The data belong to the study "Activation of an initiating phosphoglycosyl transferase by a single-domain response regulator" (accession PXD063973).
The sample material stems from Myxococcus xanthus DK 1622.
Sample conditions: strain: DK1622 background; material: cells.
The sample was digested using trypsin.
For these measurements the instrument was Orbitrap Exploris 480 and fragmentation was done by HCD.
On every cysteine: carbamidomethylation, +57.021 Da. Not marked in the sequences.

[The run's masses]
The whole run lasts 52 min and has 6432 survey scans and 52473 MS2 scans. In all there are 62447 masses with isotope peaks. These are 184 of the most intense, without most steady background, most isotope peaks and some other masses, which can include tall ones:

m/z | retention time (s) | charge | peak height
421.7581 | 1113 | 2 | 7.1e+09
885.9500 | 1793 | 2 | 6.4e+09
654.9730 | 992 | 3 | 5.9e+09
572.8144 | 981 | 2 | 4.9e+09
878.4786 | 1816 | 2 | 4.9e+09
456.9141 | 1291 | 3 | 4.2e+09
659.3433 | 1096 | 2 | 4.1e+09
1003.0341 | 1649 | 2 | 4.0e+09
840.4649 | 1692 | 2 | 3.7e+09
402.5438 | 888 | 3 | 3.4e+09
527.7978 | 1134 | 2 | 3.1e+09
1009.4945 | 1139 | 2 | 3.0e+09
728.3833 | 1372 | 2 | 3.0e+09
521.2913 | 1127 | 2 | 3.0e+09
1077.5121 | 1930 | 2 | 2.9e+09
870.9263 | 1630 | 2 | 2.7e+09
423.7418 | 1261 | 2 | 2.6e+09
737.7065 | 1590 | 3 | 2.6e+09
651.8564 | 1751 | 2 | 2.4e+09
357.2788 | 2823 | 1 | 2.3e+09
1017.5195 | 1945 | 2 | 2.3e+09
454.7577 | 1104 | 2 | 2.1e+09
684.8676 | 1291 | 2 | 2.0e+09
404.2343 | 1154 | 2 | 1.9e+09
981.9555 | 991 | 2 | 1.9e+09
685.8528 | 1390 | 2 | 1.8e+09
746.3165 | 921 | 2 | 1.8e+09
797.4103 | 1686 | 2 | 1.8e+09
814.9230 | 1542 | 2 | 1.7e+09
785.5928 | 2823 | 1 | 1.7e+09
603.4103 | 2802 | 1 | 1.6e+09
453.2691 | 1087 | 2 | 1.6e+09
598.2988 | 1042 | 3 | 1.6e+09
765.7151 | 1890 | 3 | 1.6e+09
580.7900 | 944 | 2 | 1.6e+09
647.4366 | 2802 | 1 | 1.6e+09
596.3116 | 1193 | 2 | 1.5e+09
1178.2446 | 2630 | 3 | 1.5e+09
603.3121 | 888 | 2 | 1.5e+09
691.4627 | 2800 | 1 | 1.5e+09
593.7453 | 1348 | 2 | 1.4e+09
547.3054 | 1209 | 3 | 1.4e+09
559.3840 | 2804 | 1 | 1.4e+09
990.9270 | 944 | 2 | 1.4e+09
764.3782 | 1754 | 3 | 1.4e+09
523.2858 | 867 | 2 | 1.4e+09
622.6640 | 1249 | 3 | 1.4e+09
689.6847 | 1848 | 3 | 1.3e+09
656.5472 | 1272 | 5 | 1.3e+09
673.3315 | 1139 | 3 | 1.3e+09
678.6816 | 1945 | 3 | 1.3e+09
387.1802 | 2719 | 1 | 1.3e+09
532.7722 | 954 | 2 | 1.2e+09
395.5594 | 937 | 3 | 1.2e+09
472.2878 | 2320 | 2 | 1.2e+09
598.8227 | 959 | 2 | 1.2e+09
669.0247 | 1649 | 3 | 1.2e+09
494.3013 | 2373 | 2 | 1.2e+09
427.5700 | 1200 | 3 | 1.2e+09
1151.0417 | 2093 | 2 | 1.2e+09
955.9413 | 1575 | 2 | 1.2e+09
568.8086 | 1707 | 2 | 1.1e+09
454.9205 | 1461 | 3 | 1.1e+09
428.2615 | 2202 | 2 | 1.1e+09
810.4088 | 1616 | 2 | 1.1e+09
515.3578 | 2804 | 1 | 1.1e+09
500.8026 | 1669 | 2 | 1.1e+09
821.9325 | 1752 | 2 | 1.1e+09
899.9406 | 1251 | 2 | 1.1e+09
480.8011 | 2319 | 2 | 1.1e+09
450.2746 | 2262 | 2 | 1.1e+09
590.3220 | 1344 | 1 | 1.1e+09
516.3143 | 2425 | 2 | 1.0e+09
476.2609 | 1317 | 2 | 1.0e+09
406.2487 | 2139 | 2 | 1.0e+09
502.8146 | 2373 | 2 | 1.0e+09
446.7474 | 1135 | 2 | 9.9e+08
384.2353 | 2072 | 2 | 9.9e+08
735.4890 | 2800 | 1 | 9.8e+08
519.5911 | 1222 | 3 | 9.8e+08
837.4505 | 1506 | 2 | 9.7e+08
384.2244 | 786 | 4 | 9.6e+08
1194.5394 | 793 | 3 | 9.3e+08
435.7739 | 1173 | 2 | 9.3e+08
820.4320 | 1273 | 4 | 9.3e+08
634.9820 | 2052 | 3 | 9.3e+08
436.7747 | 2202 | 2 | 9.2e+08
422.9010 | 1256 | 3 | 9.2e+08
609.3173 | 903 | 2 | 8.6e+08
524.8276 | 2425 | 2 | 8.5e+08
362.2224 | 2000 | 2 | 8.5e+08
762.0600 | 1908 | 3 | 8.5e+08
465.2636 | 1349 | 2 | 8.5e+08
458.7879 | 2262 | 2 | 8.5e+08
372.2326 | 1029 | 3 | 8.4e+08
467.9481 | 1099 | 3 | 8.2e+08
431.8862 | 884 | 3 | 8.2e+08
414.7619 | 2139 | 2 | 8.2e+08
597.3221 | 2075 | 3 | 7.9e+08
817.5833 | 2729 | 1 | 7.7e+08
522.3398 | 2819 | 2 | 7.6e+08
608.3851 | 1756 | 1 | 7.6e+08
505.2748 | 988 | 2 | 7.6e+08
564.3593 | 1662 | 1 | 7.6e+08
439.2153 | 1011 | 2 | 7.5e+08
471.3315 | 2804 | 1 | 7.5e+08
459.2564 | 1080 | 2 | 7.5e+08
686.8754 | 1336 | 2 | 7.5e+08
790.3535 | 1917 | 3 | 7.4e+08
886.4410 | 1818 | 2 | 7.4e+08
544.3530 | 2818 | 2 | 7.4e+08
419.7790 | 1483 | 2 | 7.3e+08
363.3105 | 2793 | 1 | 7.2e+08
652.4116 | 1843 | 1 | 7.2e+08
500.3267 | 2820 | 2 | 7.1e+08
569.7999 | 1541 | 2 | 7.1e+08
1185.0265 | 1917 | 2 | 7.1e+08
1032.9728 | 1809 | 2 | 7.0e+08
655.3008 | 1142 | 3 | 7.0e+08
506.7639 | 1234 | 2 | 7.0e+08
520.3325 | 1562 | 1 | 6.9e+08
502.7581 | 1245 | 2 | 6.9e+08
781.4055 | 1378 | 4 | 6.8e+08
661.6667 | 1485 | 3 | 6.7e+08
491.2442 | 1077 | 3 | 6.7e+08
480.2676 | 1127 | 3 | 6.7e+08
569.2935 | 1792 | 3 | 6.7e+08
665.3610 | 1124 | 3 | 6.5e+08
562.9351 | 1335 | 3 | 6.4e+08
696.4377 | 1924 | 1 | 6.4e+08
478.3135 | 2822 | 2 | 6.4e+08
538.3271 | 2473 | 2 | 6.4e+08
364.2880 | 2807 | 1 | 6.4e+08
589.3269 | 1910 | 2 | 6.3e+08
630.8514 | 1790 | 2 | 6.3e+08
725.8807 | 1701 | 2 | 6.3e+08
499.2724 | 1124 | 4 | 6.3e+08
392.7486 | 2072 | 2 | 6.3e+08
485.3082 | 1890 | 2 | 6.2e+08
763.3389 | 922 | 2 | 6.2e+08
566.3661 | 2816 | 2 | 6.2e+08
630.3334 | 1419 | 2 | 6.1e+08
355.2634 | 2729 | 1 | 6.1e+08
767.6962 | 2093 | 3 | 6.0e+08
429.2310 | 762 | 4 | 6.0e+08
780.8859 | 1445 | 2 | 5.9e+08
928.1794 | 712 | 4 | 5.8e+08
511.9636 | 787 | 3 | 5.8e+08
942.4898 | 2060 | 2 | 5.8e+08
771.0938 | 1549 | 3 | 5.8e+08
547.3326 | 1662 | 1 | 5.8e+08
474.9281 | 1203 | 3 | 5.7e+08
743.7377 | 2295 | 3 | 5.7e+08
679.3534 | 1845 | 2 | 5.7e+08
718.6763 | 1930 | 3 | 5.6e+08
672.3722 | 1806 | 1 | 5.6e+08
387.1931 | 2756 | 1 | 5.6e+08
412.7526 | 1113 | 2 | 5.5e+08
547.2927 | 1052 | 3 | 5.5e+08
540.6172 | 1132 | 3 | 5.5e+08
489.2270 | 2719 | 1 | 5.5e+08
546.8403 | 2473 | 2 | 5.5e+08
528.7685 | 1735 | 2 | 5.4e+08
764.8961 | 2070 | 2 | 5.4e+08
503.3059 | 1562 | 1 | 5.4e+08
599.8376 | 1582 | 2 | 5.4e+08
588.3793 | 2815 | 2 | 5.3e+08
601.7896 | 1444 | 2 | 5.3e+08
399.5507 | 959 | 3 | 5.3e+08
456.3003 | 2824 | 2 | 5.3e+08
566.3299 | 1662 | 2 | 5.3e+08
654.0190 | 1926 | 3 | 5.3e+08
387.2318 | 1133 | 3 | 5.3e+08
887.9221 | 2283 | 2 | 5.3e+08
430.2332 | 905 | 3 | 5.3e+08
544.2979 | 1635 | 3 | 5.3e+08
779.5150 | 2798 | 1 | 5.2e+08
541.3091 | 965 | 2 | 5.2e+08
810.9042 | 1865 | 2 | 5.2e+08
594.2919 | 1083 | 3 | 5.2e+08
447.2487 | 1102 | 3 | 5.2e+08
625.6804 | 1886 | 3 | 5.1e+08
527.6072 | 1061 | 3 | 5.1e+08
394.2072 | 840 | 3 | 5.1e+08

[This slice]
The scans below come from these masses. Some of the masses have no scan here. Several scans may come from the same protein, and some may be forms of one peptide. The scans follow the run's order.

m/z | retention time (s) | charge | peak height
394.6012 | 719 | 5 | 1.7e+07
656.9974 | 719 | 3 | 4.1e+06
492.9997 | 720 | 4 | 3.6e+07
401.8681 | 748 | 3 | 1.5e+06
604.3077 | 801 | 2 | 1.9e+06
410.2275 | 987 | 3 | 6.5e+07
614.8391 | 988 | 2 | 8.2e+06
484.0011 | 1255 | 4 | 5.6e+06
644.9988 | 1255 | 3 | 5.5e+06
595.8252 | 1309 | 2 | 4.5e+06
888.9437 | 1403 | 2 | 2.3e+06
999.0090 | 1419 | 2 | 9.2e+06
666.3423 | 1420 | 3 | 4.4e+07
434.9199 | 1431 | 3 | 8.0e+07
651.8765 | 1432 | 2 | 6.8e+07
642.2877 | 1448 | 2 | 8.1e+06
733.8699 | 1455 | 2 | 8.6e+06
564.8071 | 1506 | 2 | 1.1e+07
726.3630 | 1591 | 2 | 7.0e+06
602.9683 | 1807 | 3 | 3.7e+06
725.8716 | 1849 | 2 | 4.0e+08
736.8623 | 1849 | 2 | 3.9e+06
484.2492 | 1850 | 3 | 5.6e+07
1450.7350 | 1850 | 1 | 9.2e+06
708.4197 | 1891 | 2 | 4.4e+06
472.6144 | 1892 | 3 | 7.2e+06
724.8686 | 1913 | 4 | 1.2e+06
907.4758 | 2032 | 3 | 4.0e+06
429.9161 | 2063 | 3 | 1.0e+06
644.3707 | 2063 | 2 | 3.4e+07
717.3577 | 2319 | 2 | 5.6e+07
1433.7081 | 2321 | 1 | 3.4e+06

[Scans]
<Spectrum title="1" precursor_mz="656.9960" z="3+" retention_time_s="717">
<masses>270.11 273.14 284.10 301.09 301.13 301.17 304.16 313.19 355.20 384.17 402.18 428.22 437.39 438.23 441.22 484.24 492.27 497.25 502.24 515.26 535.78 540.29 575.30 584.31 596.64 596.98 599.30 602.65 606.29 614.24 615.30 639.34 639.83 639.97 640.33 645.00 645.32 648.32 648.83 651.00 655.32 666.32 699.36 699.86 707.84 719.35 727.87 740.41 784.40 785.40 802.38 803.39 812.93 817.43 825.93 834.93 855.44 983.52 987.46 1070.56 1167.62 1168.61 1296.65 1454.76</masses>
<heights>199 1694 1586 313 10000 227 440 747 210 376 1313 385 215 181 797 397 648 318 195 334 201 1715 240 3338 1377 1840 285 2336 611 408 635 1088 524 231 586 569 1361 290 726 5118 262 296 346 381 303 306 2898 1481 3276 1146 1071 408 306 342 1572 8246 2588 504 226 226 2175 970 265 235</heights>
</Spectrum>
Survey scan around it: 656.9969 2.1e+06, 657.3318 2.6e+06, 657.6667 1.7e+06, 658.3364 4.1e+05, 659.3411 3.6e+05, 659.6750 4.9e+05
What each peak is:
273.14 → a2
301.13 → b2
304.16 → y2
313.19 → internal PSK
384.17 → b3-H2O
402.18 → b3
428.22 → y7++
441.22 → y3
492.27 → y8++
497.25 → b4-H2O
515.26 → b4
535.78 → y9++
540.29 → y4
575.30 → y10-H2O++
584.31 → y10++
602.65 → y16+++
606.29 → b11-H2O++
615.30 → b11++
639.83 → y11-H2O++
640.33 → y11-H2O++ 13C
648.83 → y11++
651.00 → precursor-H2O+++
655.32 → b6-H2O
699.36 → y12++
699.86 → y12++ 13C
719.35 → y13-NH3++
727.87 → y13++
740.41 → y6
784.40 → y14++
802.38 → b7
825.93 → y15-H2O++
834.93 → y15++
855.44 → y7
983.52 → y8
1070.56 → y9
1167.62 → y10
1296.65 → y11
Top hit: YHTLGTEPSKDTVVHER
Est. probability: 0.99

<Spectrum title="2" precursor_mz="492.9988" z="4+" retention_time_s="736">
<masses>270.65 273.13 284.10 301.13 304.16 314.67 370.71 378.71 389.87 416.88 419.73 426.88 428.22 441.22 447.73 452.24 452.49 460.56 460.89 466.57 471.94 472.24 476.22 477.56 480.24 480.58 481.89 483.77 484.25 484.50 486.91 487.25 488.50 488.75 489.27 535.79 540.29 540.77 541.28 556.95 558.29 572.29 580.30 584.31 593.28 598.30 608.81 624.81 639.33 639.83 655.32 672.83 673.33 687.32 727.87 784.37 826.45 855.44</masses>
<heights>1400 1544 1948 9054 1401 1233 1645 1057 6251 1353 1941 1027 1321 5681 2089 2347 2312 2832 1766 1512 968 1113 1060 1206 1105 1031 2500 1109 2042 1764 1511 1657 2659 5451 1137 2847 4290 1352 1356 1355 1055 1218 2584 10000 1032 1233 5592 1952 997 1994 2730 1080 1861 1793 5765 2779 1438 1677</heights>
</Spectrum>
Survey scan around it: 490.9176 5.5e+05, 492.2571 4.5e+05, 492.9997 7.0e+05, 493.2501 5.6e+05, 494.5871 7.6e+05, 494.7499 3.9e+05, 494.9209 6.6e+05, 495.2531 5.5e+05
Same neutral mass as scan 1, at another charge and at about the same time. Shared peaks include that scan's y2, y3, y4, y7, y7++, y9++, y10++ and y13++.
What each peak is:
270.65 → y4++
273.13 → a2
301.13 → b2
304.16 → y2
370.71 → y6++
389.87 → y10+++
428.22 → y7++
441.22 → y3
452.24 → y16++++
452.49 → y16++++ 13C
466.57 → y12+++
488.50 → precursor-H2O++++
488.75 → precursor-NH3++++
535.79 → y9++
540.29 → y4
556.95 → y15+++
572.29 → b5
584.31 → y10++
639.83 → y11-H2O++
655.32 → b6-H2O
673.33 → b6
727.87 → y13++
784.37 → b7-H2O
855.44 → y7
Top hit: YHTLGTEPSKDTVVHER
Est. probability: 0.99

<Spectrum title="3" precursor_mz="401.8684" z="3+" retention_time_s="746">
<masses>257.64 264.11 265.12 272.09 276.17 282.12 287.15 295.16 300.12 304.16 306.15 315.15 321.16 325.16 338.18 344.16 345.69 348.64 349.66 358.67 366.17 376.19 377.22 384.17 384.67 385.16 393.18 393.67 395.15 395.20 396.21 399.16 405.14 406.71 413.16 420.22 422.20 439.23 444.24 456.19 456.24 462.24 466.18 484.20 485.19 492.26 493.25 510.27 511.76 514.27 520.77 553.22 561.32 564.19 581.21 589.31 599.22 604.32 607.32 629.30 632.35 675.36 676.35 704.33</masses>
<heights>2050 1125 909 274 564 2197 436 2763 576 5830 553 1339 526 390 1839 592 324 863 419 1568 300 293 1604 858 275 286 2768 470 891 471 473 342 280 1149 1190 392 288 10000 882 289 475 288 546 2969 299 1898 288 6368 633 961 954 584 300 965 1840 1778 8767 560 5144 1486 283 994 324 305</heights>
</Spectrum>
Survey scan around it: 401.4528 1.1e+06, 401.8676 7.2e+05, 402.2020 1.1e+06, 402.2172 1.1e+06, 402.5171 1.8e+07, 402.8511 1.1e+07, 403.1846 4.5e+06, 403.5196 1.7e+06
What each peak is:
265.12 → a2
338.18 → y5++
406.71 → y6++
456.24 → y7++
511.76 → y8-H2O++
520.77 → y8++
604.32 → y4
675.36 → y5
Top hit: YEVHAWKDR
Est. probability: 0.90
Likely co-fragmented peptide: GHSMADPATYR [z=3] - b3 282.12, b4 413.16, y3 439.23, b5 484.20, y4 510.27, b6 599.22, y5 607.32

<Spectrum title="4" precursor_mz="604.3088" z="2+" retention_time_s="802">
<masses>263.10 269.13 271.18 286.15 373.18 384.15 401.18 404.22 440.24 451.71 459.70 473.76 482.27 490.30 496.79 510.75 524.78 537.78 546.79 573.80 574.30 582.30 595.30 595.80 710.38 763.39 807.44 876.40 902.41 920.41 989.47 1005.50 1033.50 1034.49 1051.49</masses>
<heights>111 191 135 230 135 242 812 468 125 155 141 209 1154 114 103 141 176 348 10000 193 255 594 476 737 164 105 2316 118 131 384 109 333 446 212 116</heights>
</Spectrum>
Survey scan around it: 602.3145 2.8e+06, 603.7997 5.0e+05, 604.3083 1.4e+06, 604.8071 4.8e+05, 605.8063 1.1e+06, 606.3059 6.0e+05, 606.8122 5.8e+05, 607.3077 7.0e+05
What each peak is:
269.13 → b5-H2O++
271.18 → y2-NH3
286.15 → internal ER
373.18 → a3
384.15 → b3-NH3
401.18 → b3
404.22 → y7++
473.76 → y8-NH3++
482.27 → y8++
490.30 → y4
546.79 → y9++
595.30 → precursor-H2O++
595.80 → precursor-NH3++
710.38 → y6
807.44 → y7
902.41 → b8-H2O
920.41 → b8
1005.50 → a9
1033.50 → b9
Top hit: DERPGYTTIR
Est. probability: 0.99

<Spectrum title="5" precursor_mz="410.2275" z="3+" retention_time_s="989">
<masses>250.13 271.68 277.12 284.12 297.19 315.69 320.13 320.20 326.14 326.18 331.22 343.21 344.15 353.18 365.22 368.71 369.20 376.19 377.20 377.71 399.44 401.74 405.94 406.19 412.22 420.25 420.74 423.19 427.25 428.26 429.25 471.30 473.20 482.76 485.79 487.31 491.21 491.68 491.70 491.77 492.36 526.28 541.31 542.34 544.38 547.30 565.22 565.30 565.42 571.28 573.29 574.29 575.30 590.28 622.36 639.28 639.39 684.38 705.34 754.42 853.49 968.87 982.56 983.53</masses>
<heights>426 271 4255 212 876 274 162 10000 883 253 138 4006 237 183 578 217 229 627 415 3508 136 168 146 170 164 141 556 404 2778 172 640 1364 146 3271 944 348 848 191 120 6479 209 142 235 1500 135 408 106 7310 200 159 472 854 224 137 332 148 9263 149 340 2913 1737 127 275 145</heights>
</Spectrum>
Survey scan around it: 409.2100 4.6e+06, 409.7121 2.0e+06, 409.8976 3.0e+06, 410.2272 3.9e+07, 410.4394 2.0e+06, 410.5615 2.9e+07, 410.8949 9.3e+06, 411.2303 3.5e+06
What each peak is:
271.68 → y5++
277.12 → internal FE
284.12 → internal DPA
297.19 → internal PAK
320.20 → y6++
326.14 → internal EVD-H2O
326.18 → y3-NH3
343.21 → y3
344.15 → internal EVD
368.71 → y7-H2O++
369.20 → y7-NH3++
376.19 → b3
377.20 → y10+++
377.71 → y7++
412.22 → internal DPAK
427.25 → y8++
471.30 → y4
482.76 → y9-H2O++
491.21 → internal FEVD
491.77 → y9++
542.34 → y5
565.30 → y10++
590.28 → b5
622.36 → y6-NH3
639.39 → y6
754.42 → y7
853.49 → y8
983.53 → b9
Top hit: VFEVDPAKPAR
Est. probability: 0.99

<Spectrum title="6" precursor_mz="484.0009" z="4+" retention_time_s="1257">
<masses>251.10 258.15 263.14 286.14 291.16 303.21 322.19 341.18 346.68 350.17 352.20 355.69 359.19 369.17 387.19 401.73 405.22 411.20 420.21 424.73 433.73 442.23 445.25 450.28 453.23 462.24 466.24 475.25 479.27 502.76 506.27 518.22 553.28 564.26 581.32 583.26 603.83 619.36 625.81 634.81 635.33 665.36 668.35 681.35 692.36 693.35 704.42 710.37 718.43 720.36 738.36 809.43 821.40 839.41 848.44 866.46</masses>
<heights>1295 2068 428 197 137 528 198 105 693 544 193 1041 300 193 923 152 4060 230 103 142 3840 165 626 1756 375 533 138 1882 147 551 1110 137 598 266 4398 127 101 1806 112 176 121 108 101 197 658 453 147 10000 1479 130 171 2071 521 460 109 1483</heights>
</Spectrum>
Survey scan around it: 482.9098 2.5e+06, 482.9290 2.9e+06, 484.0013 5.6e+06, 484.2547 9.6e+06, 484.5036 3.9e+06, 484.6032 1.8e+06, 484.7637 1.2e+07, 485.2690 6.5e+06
What each peak is:
352.20 → y6++
401.73 → y7++
445.25 → y8++
502.76 → y9++
553.28 → y10++
625.81 → y11-H2O++
634.81 → y11++
Top hit: FKELFYTDSVSTPSRR
Est. probability: 0.90

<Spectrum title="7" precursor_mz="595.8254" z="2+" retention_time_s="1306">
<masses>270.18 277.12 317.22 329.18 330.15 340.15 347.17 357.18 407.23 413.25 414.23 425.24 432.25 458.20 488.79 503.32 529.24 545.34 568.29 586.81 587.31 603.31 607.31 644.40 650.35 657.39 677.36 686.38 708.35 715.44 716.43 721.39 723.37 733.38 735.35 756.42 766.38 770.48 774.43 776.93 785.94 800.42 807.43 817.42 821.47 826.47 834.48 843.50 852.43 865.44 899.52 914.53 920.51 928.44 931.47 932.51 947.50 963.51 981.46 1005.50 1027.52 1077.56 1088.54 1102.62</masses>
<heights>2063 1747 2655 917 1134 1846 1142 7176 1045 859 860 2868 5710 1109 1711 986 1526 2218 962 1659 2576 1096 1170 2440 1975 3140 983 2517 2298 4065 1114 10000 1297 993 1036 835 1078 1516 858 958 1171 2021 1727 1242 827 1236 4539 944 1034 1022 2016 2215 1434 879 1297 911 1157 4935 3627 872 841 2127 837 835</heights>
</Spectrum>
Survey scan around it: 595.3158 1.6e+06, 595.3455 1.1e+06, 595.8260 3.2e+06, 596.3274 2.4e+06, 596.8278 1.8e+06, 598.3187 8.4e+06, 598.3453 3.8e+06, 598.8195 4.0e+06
What each peak is:
317.22 → y3
329.18 → a3
340.15 → b3-NH3
357.18 → b3
503.32 → y5
587.31 → precursor-NH3++
650.35 → y6
657.39 → y7-CH4SO
721.39 → y7
770.48 → y8-CH4SO
834.48 → y8
963.51 → y9
1027.52 → b10-NH3
1077.56 → y10
Top hit: LNEIAM(+15.99)SVIGK
Est. probability: 0.99
Likely co-fragmented peptide: GLVLVTGTTGSGK [z=2] - b3 270.18, y7 607.31, y8 708.35, b10 899.52, y10 920.51

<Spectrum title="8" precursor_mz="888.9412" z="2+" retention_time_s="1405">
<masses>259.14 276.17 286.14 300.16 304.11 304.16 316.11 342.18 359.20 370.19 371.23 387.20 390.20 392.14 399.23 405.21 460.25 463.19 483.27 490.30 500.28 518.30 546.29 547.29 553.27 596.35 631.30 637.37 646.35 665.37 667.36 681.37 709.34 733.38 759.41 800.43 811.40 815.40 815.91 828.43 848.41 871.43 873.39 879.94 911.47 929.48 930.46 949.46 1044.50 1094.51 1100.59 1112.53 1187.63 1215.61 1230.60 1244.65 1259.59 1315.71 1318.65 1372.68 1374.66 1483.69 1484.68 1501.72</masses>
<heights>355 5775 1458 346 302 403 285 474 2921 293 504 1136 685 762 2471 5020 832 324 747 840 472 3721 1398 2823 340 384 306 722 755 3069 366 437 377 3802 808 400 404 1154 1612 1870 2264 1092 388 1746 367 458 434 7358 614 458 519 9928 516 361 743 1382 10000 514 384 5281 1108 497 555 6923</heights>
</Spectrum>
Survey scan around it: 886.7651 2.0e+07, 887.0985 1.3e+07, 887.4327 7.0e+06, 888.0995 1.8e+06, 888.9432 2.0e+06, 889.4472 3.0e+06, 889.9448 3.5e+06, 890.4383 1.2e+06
What each peak is:
259.14 → b2-NH3
276.17 → b2
286.14 → internal STP
342.18 → y3-NH3
359.20 → y3
387.20 → b3-H2O
390.20 → internal ELF
405.21 → b3
460.25 → y4
490.30 → a4
500.28 → b4-H2O
518.30 → b4
547.29 → y5
637.37 → a5
646.35 → y6
665.37 → b5
733.38 → y7
800.43 → a6
811.40 → b6-NH3
815.40 → y14++
828.43 → b6
848.41 → y8
879.94 → precursor-H2O++
911.47 → b7-H2O
929.48 → b7
949.46 → y9
1044.50 → b8
1094.51 → y10-H2O
1112.53 → y10
1230.60 → b10
1259.59 → y11
1372.68 → y12
1483.69 → y13-H2O
1484.68 → y13-NH3
1501.72 → y13
Top hit: FKELFYTDSVSTPSR
Est. probability: 0.99

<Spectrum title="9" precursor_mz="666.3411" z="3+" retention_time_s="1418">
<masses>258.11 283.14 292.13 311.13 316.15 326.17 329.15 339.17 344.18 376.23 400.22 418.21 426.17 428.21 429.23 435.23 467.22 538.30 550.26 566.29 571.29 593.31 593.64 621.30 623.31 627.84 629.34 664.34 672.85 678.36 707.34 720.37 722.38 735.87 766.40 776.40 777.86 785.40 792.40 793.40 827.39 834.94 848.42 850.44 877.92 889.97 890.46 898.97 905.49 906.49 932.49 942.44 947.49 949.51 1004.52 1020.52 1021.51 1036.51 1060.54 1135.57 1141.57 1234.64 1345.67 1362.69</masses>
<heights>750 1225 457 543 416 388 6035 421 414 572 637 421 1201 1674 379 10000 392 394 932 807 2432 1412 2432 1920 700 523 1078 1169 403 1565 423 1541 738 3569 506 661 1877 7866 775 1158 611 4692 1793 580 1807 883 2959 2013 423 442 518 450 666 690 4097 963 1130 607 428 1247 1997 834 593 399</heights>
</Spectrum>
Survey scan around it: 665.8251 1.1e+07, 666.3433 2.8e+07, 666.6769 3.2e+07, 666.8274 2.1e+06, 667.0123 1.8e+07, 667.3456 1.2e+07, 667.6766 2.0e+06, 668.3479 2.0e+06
What each peak is:
258.11 → internal EQ
311.13 → b3-H2O
316.15 → internal VDT
329.15 → b3
400.22 → a4
418.21 → y3-NH3
428.21 → b4
435.23 → y3
467.22 → internal DTLH
550.26 → y4
566.29 → b11-H2O++
571.29 → y10++
621.30 → y5
627.84 → y11++
678.36 → y12++
720.37 → y6
735.87 → y13++
776.40 → y14-H2O++
785.40 → y14++
834.94 → y15++
848.42 → y7
890.46 → y16-NH3++
898.97 → y16++
947.49 → y8
1004.52 → y9
1141.57 → y10
Top hit: AEQVVDTLHGVQVADPYR
Est. probability: 0.99

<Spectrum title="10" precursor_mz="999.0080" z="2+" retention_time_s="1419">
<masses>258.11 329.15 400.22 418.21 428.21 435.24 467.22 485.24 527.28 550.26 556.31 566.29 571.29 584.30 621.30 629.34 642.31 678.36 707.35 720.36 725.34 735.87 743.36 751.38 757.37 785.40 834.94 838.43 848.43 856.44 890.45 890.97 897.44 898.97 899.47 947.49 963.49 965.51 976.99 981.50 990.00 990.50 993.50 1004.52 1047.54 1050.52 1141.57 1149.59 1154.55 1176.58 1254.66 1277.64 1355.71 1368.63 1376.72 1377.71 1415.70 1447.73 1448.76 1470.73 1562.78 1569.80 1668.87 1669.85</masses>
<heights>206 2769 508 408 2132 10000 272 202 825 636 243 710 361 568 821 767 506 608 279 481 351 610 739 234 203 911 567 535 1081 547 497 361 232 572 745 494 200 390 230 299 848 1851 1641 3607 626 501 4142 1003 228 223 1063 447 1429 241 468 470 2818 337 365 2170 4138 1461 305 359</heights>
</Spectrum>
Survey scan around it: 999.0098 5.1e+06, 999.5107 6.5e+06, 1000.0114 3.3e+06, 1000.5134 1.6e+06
The same neutral mass as scan 9, at another charge and at about the same time. Shared peaks include that scan's y9, y10, y10++, y12++, y13++, y14++, y15++ and y16++.
What each peak is:
258.11 → internal EQ
329.15 → b3
400.22 → a4
418.21 → y3-NH3
428.21 → b4
435.24 → y3
467.22 → internal DTLH
527.28 → b5
550.26 → y4
566.29 → b11-H2O++
571.29 → y10++
621.30 → y5
642.31 → b6
678.36 → y12++
720.36 → y6
725.34 → b7-H2O
735.87 → y13++
743.36 → b7
785.40 → y14++
834.94 → y15++
838.43 → b8-H2O
848.43 → y7
856.44 → b8
890.45 → y16-NH3++
898.97 → y16++
899.47 → y16++ 13C
947.49 → y8
963.49 → y17++
965.51 → a9
990.00 → precursor-H2O++
990.50 → precursor-NH3++
993.50 → b9
1004.52 → y9
1050.52 → b10
1141.57 → y10
1149.59 → b11
1254.66 → y11
1277.64 → b12
1355.71 → y12
1376.72 → b13
1377.71 → b13 13C
1470.73 → y13
1562.78 → b15
1569.80 → y14
1668.87 → y15
Top hit: AEQVVDTLHGVQVADPYR
Est. probability: 0.99

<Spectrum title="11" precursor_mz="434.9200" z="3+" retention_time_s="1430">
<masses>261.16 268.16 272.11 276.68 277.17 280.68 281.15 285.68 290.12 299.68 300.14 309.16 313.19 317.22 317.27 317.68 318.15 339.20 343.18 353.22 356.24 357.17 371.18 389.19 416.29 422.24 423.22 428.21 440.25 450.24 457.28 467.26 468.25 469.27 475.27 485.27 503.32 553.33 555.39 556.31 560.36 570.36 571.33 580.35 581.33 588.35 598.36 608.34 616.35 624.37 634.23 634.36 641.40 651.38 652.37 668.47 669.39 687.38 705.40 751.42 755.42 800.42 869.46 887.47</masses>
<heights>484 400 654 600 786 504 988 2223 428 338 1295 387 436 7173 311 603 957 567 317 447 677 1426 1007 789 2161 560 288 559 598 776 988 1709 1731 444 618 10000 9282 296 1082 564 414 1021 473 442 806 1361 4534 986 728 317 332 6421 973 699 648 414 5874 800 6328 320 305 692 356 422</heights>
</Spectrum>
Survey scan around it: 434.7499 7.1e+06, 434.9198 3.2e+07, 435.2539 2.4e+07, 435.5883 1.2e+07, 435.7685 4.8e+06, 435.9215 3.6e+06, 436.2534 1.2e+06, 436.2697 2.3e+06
What each peak is:
272.11 → internal AMS-H2O
290.12 → internal AMS
299.68 → b5++
300.14 → internal MSV-H2O
317.22 → y3
317.68 → y6++
318.15 → internal MSV
339.20 → b3-NH3
389.19 → internal AMSV
416.29 → y4
428.21 → internal NEIA
457.28 → a4
467.26 → b4-H2O
468.25 → b4-NH3
485.27 → b4
503.32 → y5
570.36 → a5
580.35 → b5-H2O
581.33 → b5-NH3
598.36 → b5
616.35 → y6-H2O
634.36 → y6
641.40 → a6
651.38 → b6-H2O
652.37 → b6-NH3
669.39 → b6
687.38 → y7-H2O
705.40 → y7
869.46 → b8-H2O
887.47 → b8
Top hit: KLNEIAMSVIGK
Est. probability: 0.99

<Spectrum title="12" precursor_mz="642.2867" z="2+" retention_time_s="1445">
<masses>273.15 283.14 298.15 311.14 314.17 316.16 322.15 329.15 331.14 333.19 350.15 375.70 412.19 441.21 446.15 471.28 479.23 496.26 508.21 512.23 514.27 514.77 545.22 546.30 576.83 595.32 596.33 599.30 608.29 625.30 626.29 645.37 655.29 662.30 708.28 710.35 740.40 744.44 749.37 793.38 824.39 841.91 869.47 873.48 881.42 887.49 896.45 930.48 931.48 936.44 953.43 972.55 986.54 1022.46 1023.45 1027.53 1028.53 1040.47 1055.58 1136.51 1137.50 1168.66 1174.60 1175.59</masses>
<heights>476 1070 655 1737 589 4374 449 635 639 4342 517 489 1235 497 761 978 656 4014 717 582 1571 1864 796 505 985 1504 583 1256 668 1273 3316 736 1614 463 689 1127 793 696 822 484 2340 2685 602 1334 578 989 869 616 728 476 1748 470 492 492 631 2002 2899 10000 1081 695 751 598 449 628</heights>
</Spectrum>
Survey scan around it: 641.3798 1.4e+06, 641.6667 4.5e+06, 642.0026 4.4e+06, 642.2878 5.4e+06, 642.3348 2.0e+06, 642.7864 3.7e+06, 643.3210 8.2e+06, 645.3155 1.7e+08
What each peak is:
316.16 → y2-NH3
329.15 → internal NDV
331.14 → b3
333.19 → y2
446.15 → internal SEND
479.23 → y3-NH3
496.26 → y3
595.32 → y4
710.35 → y5
824.39 → y6
953.43 → y7
1022.46 → y8-H2O
1023.45 → y8-H2O 13C
1040.47 → y8
Top hit: GWSENDVYWK
Est. probability: 0.99

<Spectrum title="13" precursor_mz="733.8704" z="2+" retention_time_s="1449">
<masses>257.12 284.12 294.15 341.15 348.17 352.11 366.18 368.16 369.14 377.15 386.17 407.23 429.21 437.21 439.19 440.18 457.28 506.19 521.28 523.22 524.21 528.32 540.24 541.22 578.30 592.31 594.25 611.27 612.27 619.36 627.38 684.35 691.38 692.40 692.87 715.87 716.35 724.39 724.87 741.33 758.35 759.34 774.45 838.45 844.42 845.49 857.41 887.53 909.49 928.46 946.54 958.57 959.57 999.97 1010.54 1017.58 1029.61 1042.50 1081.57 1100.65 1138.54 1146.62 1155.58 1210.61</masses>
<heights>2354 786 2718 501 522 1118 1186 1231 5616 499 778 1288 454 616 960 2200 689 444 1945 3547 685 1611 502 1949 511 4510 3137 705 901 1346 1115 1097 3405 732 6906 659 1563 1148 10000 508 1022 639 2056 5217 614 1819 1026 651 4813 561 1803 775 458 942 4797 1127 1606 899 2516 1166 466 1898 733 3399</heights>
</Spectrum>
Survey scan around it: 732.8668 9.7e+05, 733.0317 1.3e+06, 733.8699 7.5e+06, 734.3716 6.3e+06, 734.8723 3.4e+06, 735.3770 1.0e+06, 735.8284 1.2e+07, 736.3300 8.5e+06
What each peak is:
257.12 → b2
294.15 → y2
368.16 → b3-H2O
369.14 → b3-NH3
386.17 → b3
407.23 → y3
439.19 → b4-H2O
440.18 → b4-NH3
457.28 → y4-CH4SO
521.28 → y4
528.32 → y5-CH4SO
540.24 → b5-H2O
541.22 → b5-NH3
592.31 → y5
611.27 → b6-H2O
627.38 → y6-CH4SO
691.38 → y6
724.87 → precursor-H2O++
758.35 → b7-H2O
759.34 → b7-NH3
774.45 → y7-CH4SO
838.45 → y7
845.49 → y8-CH4SO
857.41 → b8-H2O
909.49 → y8
928.46 → b9-H2O
946.54 → y9-CH4SO
1010.54 → y9
1042.50 → b10-H2O
1081.57 → y10
1146.62 → y11-CH4SO
1155.58 → b11-H2O
1210.61 → y11
Top hit: QQEATAFVANLM(+15.99)K
Est. probability: 0.99
Likely co-fragmented peptide: EVHAAASLVQTLAR [z=2] - b3 366.18, b4 437.21, y8 887.53, y9 958.57, y10 1029.61, y11 1100.65

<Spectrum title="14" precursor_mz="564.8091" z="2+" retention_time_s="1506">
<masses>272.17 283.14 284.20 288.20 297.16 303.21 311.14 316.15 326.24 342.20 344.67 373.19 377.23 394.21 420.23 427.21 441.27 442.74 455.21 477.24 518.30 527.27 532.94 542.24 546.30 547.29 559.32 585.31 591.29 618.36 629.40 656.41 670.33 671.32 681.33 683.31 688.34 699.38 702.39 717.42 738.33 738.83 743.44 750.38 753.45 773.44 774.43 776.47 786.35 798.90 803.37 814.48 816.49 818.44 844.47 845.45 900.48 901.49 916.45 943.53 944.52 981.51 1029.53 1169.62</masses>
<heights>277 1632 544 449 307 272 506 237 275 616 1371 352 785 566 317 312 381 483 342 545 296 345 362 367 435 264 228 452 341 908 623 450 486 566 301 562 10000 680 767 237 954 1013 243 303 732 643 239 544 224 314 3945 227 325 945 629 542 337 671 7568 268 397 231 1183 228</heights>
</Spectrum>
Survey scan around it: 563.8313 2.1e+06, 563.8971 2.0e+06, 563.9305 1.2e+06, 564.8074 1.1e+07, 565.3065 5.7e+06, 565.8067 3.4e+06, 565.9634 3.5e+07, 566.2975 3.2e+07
What each peak is:
326.24 → b3
342.20 → internal LLD
344.67 → y6++
420.23 → y3
441.27 → b4
455.21 → internal PNGW
477.24 → y4
542.24 → internal PNGWS
591.29 → y5
670.33 → y6-H2O
671.32 → y6-NH3
688.34 → y6
803.37 → y7
916.45 → y8
1029.53 → y9
Top hit: VLLDPNGWSK
Est. probability: 0.90

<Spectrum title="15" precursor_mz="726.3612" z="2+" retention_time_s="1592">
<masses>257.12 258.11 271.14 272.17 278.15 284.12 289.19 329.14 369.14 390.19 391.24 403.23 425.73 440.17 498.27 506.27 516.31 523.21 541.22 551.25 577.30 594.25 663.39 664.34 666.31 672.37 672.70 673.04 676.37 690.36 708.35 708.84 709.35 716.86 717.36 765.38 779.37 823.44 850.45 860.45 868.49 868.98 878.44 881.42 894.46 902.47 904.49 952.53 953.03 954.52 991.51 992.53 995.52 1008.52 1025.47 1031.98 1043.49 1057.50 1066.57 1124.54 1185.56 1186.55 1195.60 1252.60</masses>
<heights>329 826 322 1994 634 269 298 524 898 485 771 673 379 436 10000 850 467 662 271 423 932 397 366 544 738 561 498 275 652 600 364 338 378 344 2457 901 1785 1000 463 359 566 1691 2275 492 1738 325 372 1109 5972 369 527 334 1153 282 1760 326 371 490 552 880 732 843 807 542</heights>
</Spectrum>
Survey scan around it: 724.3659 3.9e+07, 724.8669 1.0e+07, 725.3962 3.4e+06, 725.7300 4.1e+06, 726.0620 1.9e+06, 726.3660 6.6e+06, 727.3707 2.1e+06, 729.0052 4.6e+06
Relative to scan 13, this peptide measures about 15.02 Da lighter. The peaks in common include scan 13's b2. Moved by the same mass: scan 13's y4 to 506.27, y5 to 577.30, y6 to 676.37, y7 to 823.44, y9 to 995.52.
What each peak is:
257.12 → b2
278.15 → y2
329.14 → internal QEA
369.14 → b3-NH3
391.24 → y3
440.17 → b4-NH3
498.27 → y9++
506.27 → y4
541.22 → b5-NH3
577.30 → y5
676.37 → y6
717.36 → precursor-H2O++
823.44 → y7
995.52 → y9
1043.49 → b10-H2O
1066.57 → y10
1195.60 → y11
Top hit: QQEATAFVAN(+0.98)LMK
Est. probability: 0.99

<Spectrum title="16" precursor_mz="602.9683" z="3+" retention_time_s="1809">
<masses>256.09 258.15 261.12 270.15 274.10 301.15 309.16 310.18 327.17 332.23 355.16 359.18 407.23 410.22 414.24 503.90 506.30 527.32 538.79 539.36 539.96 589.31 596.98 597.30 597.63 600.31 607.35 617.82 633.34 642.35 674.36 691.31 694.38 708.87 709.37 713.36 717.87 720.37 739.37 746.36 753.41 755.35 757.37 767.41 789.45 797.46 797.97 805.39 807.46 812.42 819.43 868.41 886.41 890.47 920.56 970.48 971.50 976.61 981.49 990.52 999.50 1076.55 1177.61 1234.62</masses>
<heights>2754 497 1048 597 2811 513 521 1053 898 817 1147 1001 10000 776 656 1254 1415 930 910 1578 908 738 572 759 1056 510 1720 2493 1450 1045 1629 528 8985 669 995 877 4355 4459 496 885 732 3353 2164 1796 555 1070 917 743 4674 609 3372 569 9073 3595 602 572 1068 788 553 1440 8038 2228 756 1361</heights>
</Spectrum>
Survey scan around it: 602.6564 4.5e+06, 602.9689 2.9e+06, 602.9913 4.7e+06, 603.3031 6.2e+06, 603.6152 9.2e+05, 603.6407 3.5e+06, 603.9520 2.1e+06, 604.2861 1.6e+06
What each peak is:
256.09 → b3-H2O
258.15 → internal GTV
274.10 → b3
332.23 → y3
355.16 → b4-H2O
410.22 → y7++
538.79 → y9++
589.31 → y10++
596.98 → precursor-H2O+++
597.30 → precursor-NH3+++
617.82 → y11++
633.34 → y5
674.36 → y12++
708.87 → y13-H2O++
709.37 → y13-NH3++
713.36 → b8-H2O
717.87 → y13++
720.37 → y6
767.41 → y14++
819.43 → y7
890.47 → y8
970.48 → b10-H2O
1076.55 → y9
1177.61 → y10
1234.62 → y11
Top hit: DGTVSLGTWAVSWDGKK
Est. probability: 0.90
Likely co-fragmented peptide: KGDILDDELLSTVPYK [z=3] - b3 301.15, y2 310.18, y3 407.23, y4 506.30, b5 527.32, y5 607.35, b6 642.35, y6 694.38, b7 757.37, y7 807.46, b8 886.41, b9 999.50

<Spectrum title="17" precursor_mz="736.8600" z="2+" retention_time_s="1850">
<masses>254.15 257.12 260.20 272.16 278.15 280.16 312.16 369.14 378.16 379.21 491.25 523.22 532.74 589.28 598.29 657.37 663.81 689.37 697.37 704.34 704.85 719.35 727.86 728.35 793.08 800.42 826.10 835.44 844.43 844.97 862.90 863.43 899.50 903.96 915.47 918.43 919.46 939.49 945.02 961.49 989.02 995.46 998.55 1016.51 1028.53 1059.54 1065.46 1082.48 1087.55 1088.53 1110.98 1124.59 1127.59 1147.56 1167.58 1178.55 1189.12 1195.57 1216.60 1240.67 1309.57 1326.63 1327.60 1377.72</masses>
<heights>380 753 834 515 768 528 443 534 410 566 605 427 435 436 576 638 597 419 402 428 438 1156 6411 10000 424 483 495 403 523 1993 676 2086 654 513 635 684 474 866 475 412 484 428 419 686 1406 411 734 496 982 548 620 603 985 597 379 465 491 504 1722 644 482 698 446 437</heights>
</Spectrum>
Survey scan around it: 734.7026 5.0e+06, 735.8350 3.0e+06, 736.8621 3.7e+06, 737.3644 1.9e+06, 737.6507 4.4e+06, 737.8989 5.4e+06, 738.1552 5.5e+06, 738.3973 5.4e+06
What each peak is: no assignments
Top hit: none found

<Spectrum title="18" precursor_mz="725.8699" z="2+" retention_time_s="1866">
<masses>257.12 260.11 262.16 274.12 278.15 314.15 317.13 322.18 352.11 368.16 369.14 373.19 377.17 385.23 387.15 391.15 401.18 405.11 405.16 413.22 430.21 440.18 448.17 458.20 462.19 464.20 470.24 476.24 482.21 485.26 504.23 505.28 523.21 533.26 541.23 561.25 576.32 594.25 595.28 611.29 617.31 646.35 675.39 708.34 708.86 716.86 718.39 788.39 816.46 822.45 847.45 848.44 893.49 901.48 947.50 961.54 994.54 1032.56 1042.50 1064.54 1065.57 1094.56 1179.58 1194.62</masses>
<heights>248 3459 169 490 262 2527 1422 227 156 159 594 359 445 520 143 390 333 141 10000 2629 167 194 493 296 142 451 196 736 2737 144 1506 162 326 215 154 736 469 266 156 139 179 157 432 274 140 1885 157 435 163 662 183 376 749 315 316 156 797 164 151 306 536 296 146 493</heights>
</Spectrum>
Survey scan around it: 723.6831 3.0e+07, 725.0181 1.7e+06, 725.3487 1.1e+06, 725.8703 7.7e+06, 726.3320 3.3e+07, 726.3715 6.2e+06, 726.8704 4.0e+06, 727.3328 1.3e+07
Relative to scan 15, this peptide measures about 0.98 Da lighter. Recurring here: that scan's b2 and y2. Shifted by that mass: that scan's y4 to 505.28, y5 to 576.32, y6 to 675.39, y7 to 822.45, y9 to 994.54.
What each peak is:
257.12 → b2
278.15 → y2
368.16 → b3-H2O
369.14 → b3-NH3
440.18 → b4-NH3
505.28 → y4
541.23 → b5-NH3
576.32 → y5
675.39 → y6
716.86 → precursor-H2O++
822.45 → y7
893.49 → y8
994.54 → y9
1042.50 → b10-H2O
1065.57 → y10
1194.62 → y11
Top hit: QQEATAFVANLMK
Est. probability: 0.99

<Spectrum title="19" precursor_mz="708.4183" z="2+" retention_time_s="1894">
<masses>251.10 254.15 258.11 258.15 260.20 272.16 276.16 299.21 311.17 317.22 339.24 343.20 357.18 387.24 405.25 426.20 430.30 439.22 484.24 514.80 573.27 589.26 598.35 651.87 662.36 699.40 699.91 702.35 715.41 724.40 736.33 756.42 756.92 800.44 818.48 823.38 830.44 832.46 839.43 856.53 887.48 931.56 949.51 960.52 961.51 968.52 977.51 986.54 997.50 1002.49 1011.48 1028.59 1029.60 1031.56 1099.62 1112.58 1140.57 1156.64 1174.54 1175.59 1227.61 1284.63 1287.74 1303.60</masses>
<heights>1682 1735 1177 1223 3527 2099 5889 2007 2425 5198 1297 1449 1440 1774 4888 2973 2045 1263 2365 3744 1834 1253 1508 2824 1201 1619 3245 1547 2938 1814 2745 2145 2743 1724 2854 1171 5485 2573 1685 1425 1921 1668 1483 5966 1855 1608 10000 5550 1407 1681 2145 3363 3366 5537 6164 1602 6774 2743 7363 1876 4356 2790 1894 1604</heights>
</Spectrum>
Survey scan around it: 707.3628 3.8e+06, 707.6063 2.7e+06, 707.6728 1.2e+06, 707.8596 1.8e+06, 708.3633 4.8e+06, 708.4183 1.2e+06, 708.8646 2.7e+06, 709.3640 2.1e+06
Relative to scan 11, the neutral mass is about 113.08 Da heavier. The peaks in common include scan 11's b5. Moved by the same mass: that scan's y3 to 430.30 (y4 here), y7 to 818.48 (y8 here).
What each peak is:
260.20 → y2
299.21 → y3-H2O
317.22 → y3
357.18 → internal LNE
430.30 → y4
598.35 → b5
699.91 → precursor-NH3++
800.44 → b7
818.48 → y8
931.56 → y9
968.52 → b9-H2O
986.54 → b9
1099.62 → b10
1156.64 → b11
1287.74 → y12
Top hit: KLNEIAMSVIGKI
Est. probability: 0.99
Likely co-fragmented peptide: LGTIAGAAVLDGVMK [z=2] - b3 272.16, y6 662.36, y10 960.52, y11 1031.56

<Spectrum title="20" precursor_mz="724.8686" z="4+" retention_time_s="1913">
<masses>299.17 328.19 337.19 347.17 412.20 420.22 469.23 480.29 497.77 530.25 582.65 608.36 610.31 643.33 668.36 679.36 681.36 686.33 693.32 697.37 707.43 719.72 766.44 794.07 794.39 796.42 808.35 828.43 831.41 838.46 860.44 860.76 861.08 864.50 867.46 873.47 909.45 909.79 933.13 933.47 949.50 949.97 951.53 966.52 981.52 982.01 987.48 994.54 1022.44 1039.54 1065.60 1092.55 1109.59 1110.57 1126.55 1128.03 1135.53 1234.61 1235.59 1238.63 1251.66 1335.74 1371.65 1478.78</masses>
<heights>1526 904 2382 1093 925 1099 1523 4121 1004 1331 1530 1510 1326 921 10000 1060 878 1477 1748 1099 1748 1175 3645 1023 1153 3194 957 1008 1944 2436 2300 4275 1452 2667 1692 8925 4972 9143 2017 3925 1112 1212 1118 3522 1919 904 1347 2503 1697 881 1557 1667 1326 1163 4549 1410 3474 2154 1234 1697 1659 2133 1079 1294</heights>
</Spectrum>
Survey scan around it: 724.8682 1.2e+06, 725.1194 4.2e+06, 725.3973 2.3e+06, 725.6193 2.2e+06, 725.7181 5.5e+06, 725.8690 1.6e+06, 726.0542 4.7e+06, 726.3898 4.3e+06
What each peak is:
328.19 → internal VID
347.17 → internal FAQ
420.22 → y3
686.33 → y12++
693.32 → y6
794.07 → y22+++
808.35 → y7
838.46 → b8-H2O
860.44 → y24+++
909.45 → y25+++
909.79 → y25+++ 13C
933.13 → y26+++
933.47 → y26+++ 13C
949.97 → y17++
981.52 → b10-NH3
1022.44 → y9
1126.55 → y21++
1135.53 → y10
1234.61 → y11
1371.65 → y12
Top hit: VAFAQKPNAADEAVLHVIDVDSGEWSK
Est. probability: 0.99
Likely co-fragmented peptide: QLGMPAVNLDAVQMVQPHVK [z=3] - b3 299.17, y4 480.29, y5 608.36, b7 697.37, y8 966.52, y9 1065.60, y11 1251.66, y13 1478.78

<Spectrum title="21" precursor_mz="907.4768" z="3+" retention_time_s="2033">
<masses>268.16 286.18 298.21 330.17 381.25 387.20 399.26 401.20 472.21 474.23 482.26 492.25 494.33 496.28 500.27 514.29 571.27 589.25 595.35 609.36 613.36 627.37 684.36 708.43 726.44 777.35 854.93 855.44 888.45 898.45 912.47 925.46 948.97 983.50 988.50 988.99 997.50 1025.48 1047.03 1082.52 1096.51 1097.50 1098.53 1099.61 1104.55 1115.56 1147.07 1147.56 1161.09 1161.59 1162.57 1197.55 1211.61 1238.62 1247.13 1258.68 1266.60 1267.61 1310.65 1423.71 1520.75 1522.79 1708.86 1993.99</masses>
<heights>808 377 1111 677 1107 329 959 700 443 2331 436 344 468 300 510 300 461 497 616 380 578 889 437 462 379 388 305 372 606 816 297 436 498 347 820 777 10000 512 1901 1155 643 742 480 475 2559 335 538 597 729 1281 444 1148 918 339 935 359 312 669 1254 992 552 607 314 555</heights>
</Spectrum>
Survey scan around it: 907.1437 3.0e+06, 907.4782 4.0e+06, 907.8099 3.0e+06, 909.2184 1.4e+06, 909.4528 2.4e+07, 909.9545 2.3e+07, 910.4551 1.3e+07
What each peak is:
268.16 → internal LAT-H2O
286.18 → internal LAT
298.21 → b3
330.17 → internal TLD
381.25 → b4-H2O
387.20 → y3
399.26 → b4
472.21 → internal PTSGE
474.23 → y4
494.33 → b5-H2O
589.25 → y5
609.36 → b6-H2O
627.37 → b6
708.43 → b7-H2O
726.44 → b7
854.93 → y16++
855.44 → y16++ 13C
888.45 → y8
898.45 → y17++
948.97 → y18++
988.50 → y19-H2O++
988.99 → y19-NH3++
997.50 → y19++
1047.03 → y20++
1082.52 → y10
1104.55 → y21++
1161.09 → y22++
1161.59 → y22++ 13C
1197.55 → y11
1211.61 → y23++
1238.62 → y24-NH3++
1247.13 → y24++
1310.65 → y12
1423.71 → y13
1522.79 → y14
1708.86 → y16
1993.99 → y19
Top hit: ILATLDVPTSGEVLLDGHSLVDSPDR at M+1
Est. probability: 0.99

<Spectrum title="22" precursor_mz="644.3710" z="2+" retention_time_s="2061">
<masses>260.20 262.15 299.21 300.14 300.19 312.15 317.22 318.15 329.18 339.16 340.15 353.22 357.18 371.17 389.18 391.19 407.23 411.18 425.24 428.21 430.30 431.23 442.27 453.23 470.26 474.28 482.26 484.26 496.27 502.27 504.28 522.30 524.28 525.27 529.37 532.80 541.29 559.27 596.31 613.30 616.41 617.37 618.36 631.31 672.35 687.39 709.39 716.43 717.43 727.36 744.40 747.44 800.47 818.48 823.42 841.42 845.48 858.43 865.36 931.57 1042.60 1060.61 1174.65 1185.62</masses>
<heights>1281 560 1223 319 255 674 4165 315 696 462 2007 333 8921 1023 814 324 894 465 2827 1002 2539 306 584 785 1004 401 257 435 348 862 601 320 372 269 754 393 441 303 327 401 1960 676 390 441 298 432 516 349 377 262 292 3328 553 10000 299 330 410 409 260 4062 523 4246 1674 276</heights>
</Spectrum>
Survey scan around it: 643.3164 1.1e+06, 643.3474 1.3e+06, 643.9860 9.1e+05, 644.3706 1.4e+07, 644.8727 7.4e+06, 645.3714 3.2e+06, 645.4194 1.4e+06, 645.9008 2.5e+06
Compared with scan 19, this peptide measures about 128.09 Da lighter. The peaks in common include that scan's y2, y3, y4, y8 and y9. Moved by the same mass: scan 19's b5 to 470.26 (b4 here), b9 to 858.43 (b8 here).
What each peak is:
260.20 → y2
299.21 → y3-H2O
300.14 → internal MSV-H2O
300.19 → y3-NH3
317.22 → y3
318.15 → internal MSV
329.18 → a3
339.16 → b3-H2O
340.15 → b3-NH3
357.18 → b3
389.18 → internal AMSV
428.21 → internal NEIA
430.30 → y4
431.23 → internal MSVI
453.23 → b4-NH3
470.26 → b4
529.37 → y5
616.41 → y6
747.44 → y7
800.47 → y8-H2O
818.48 → y8
858.43 → b8
931.57 → y9
1042.60 → y10-H2O
1060.61 → y10
1174.65 → y11
Top hit: LNEIAMSVIGKI
Est. probability: 0.99

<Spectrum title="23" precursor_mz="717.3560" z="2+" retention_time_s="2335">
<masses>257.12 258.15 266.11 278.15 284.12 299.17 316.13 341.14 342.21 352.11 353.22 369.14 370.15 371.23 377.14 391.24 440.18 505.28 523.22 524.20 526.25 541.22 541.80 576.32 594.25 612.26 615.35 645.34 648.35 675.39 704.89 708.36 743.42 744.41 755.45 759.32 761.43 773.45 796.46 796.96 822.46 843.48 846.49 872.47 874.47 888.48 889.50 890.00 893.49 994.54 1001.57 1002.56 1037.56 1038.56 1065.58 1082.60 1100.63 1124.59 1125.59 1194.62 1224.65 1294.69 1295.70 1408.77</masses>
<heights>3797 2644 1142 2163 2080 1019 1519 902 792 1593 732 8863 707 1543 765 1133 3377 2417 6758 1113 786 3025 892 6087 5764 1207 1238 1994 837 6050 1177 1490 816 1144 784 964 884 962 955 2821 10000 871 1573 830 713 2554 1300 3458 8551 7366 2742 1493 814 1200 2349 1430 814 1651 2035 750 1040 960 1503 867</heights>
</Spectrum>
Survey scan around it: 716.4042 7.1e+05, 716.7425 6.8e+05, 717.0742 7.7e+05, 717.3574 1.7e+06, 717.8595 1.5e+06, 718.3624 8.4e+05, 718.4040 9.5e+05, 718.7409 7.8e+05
Against scan 18, the neutral mass is about 17.03 Da lighter. The peaks in common include that scan's y4, y5, y6, y7, y8, y9, y10 and y11.
What each peak is:
278.15 → y2
299.17 → internal ANL
341.14 → a3
352.11 → b3-NH3
369.14 → b3
391.24 → y3
440.18 → b4
505.28 → y4
523.22 → b5-H2O
524.20 → b5-NH3
541.22 → b5
576.32 → y5
594.25 → b6-H2O
612.26 → b6
675.39 → y6
708.36 → precursor-H2O++
759.32 → b7
822.46 → y7
893.49 → y8
994.54 → y9
1065.58 → y10
1194.62 → y11
Top hit: (-17.03)-QQEATAFVANLMK
Est. probability: 0.99
Likely co-fragmented peptide: AANLSVAIIAVSGHVVPEMLR [z=3] - b3 257.12, y5 645.34, y9 1037.56, y10 1124.59, y12 1294.69

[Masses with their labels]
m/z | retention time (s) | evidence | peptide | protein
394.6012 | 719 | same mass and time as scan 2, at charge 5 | YHTLGTEPSKDTVVHER | pep
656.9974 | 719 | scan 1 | YHTLGTEPSKDTVVHER | pep
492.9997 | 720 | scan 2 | YHTLGTEPSKDTVVHER | pep
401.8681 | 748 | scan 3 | YEVHAWKDR | pep
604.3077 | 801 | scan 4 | DERPGYTTIR | pep
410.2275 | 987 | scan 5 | VFEVDPAKPAR | pep
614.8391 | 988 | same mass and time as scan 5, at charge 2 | VFEVDPAKPAR | pep
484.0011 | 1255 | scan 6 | FKELFYTDSVSTPSRR | pep
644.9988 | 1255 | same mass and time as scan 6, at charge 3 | FKELFYTDSVSTPSRR | pep
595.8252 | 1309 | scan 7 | LNEIAM(+15.99)SVIGK | Uncharacterized protein (Q1D9J3)
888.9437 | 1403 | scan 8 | FKELFYTDSVSTPSR | pep
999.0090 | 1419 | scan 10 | AEQVVDTLHGVQVADPYR | pep
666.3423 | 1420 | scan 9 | AEQVVDTLHGVQVADPYR | pep
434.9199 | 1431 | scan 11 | KLNEIAMSVIGK | Uncharacterized protein (Q1D9J3)
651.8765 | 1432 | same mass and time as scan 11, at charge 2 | KLNEIAMSVIGK | Uncharacterized protein (Q1D9J3)
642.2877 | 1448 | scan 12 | GWSENDVYWK | pep
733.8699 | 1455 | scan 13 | QQEATAFVANLM(+15.99)K | Uncharacterized protein (Q1D9J3)
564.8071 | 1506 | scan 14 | VLLDPNGWSK | pep
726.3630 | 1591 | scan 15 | QQEATAFVAN(+0.98)LMK | Uncharacterized protein (Q1D9J3)
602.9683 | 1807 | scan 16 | DGTVSLGTWAVSWDGKK | pep
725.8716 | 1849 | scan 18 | QQEATAFVANLMK | Uncharacterized protein (Q1D9J3)
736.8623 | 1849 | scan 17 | unknown | -
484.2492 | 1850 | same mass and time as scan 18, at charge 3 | QQEATAFVANLMK | Uncharacterized protein (Q1D9J3)
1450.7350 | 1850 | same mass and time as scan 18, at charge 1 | QQEATAFVANLMK | Uncharacterized protein (Q1D9J3)
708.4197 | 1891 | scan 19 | KLNEIAMSVIGKI | Uncharacterized protein (Q1D9J3)
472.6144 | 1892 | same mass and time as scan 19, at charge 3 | KLNEIAMSVIGKI | Uncharacterized protein (Q1D9J3)
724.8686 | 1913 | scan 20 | VAFAQKPNAADEAVLHVIDVDSGEWSK | pep
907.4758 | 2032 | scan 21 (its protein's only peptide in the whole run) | ILATLDVPTSGEVLLDGHSLVDSPDR at M+1 | ABC transporter, ATP-binding protein (Q1CYC6) (rests on one peptide)
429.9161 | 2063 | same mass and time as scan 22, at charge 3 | LNEIAMSVIGKI | Uncharacterized protein (Q1D9J3)
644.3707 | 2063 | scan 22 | LNEIAMSVIGKI | Uncharacterized protein (Q1D9J3)
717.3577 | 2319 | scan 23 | (-17.03)-QQEATAFVANLMK | Uncharacterized protein (Q1D9J3)
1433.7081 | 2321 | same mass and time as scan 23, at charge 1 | (-17.03)-QQEATAFVANLMK | Uncharacterized protein (Q1D9J3)

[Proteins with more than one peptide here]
- Scans 1, 2, 3, 4, 5, 6, 8, 9, 10, 12, 14, 16 and 20: 11 peptides of prolyl oligopeptidase (pep, Q1DAS8). These scans cover residues 8-25, 63-78, 108-161, 196-222, 248-257, 275-283 and 297-307 of its 689 residues.
- Scans 7, 11, 13, 15, 18, 19, 22 and 23: 5 peptides of Uncharacterized protein (MXAN_2457, Q1D9J3). These scans cover residues 49-74 of its 74 residues.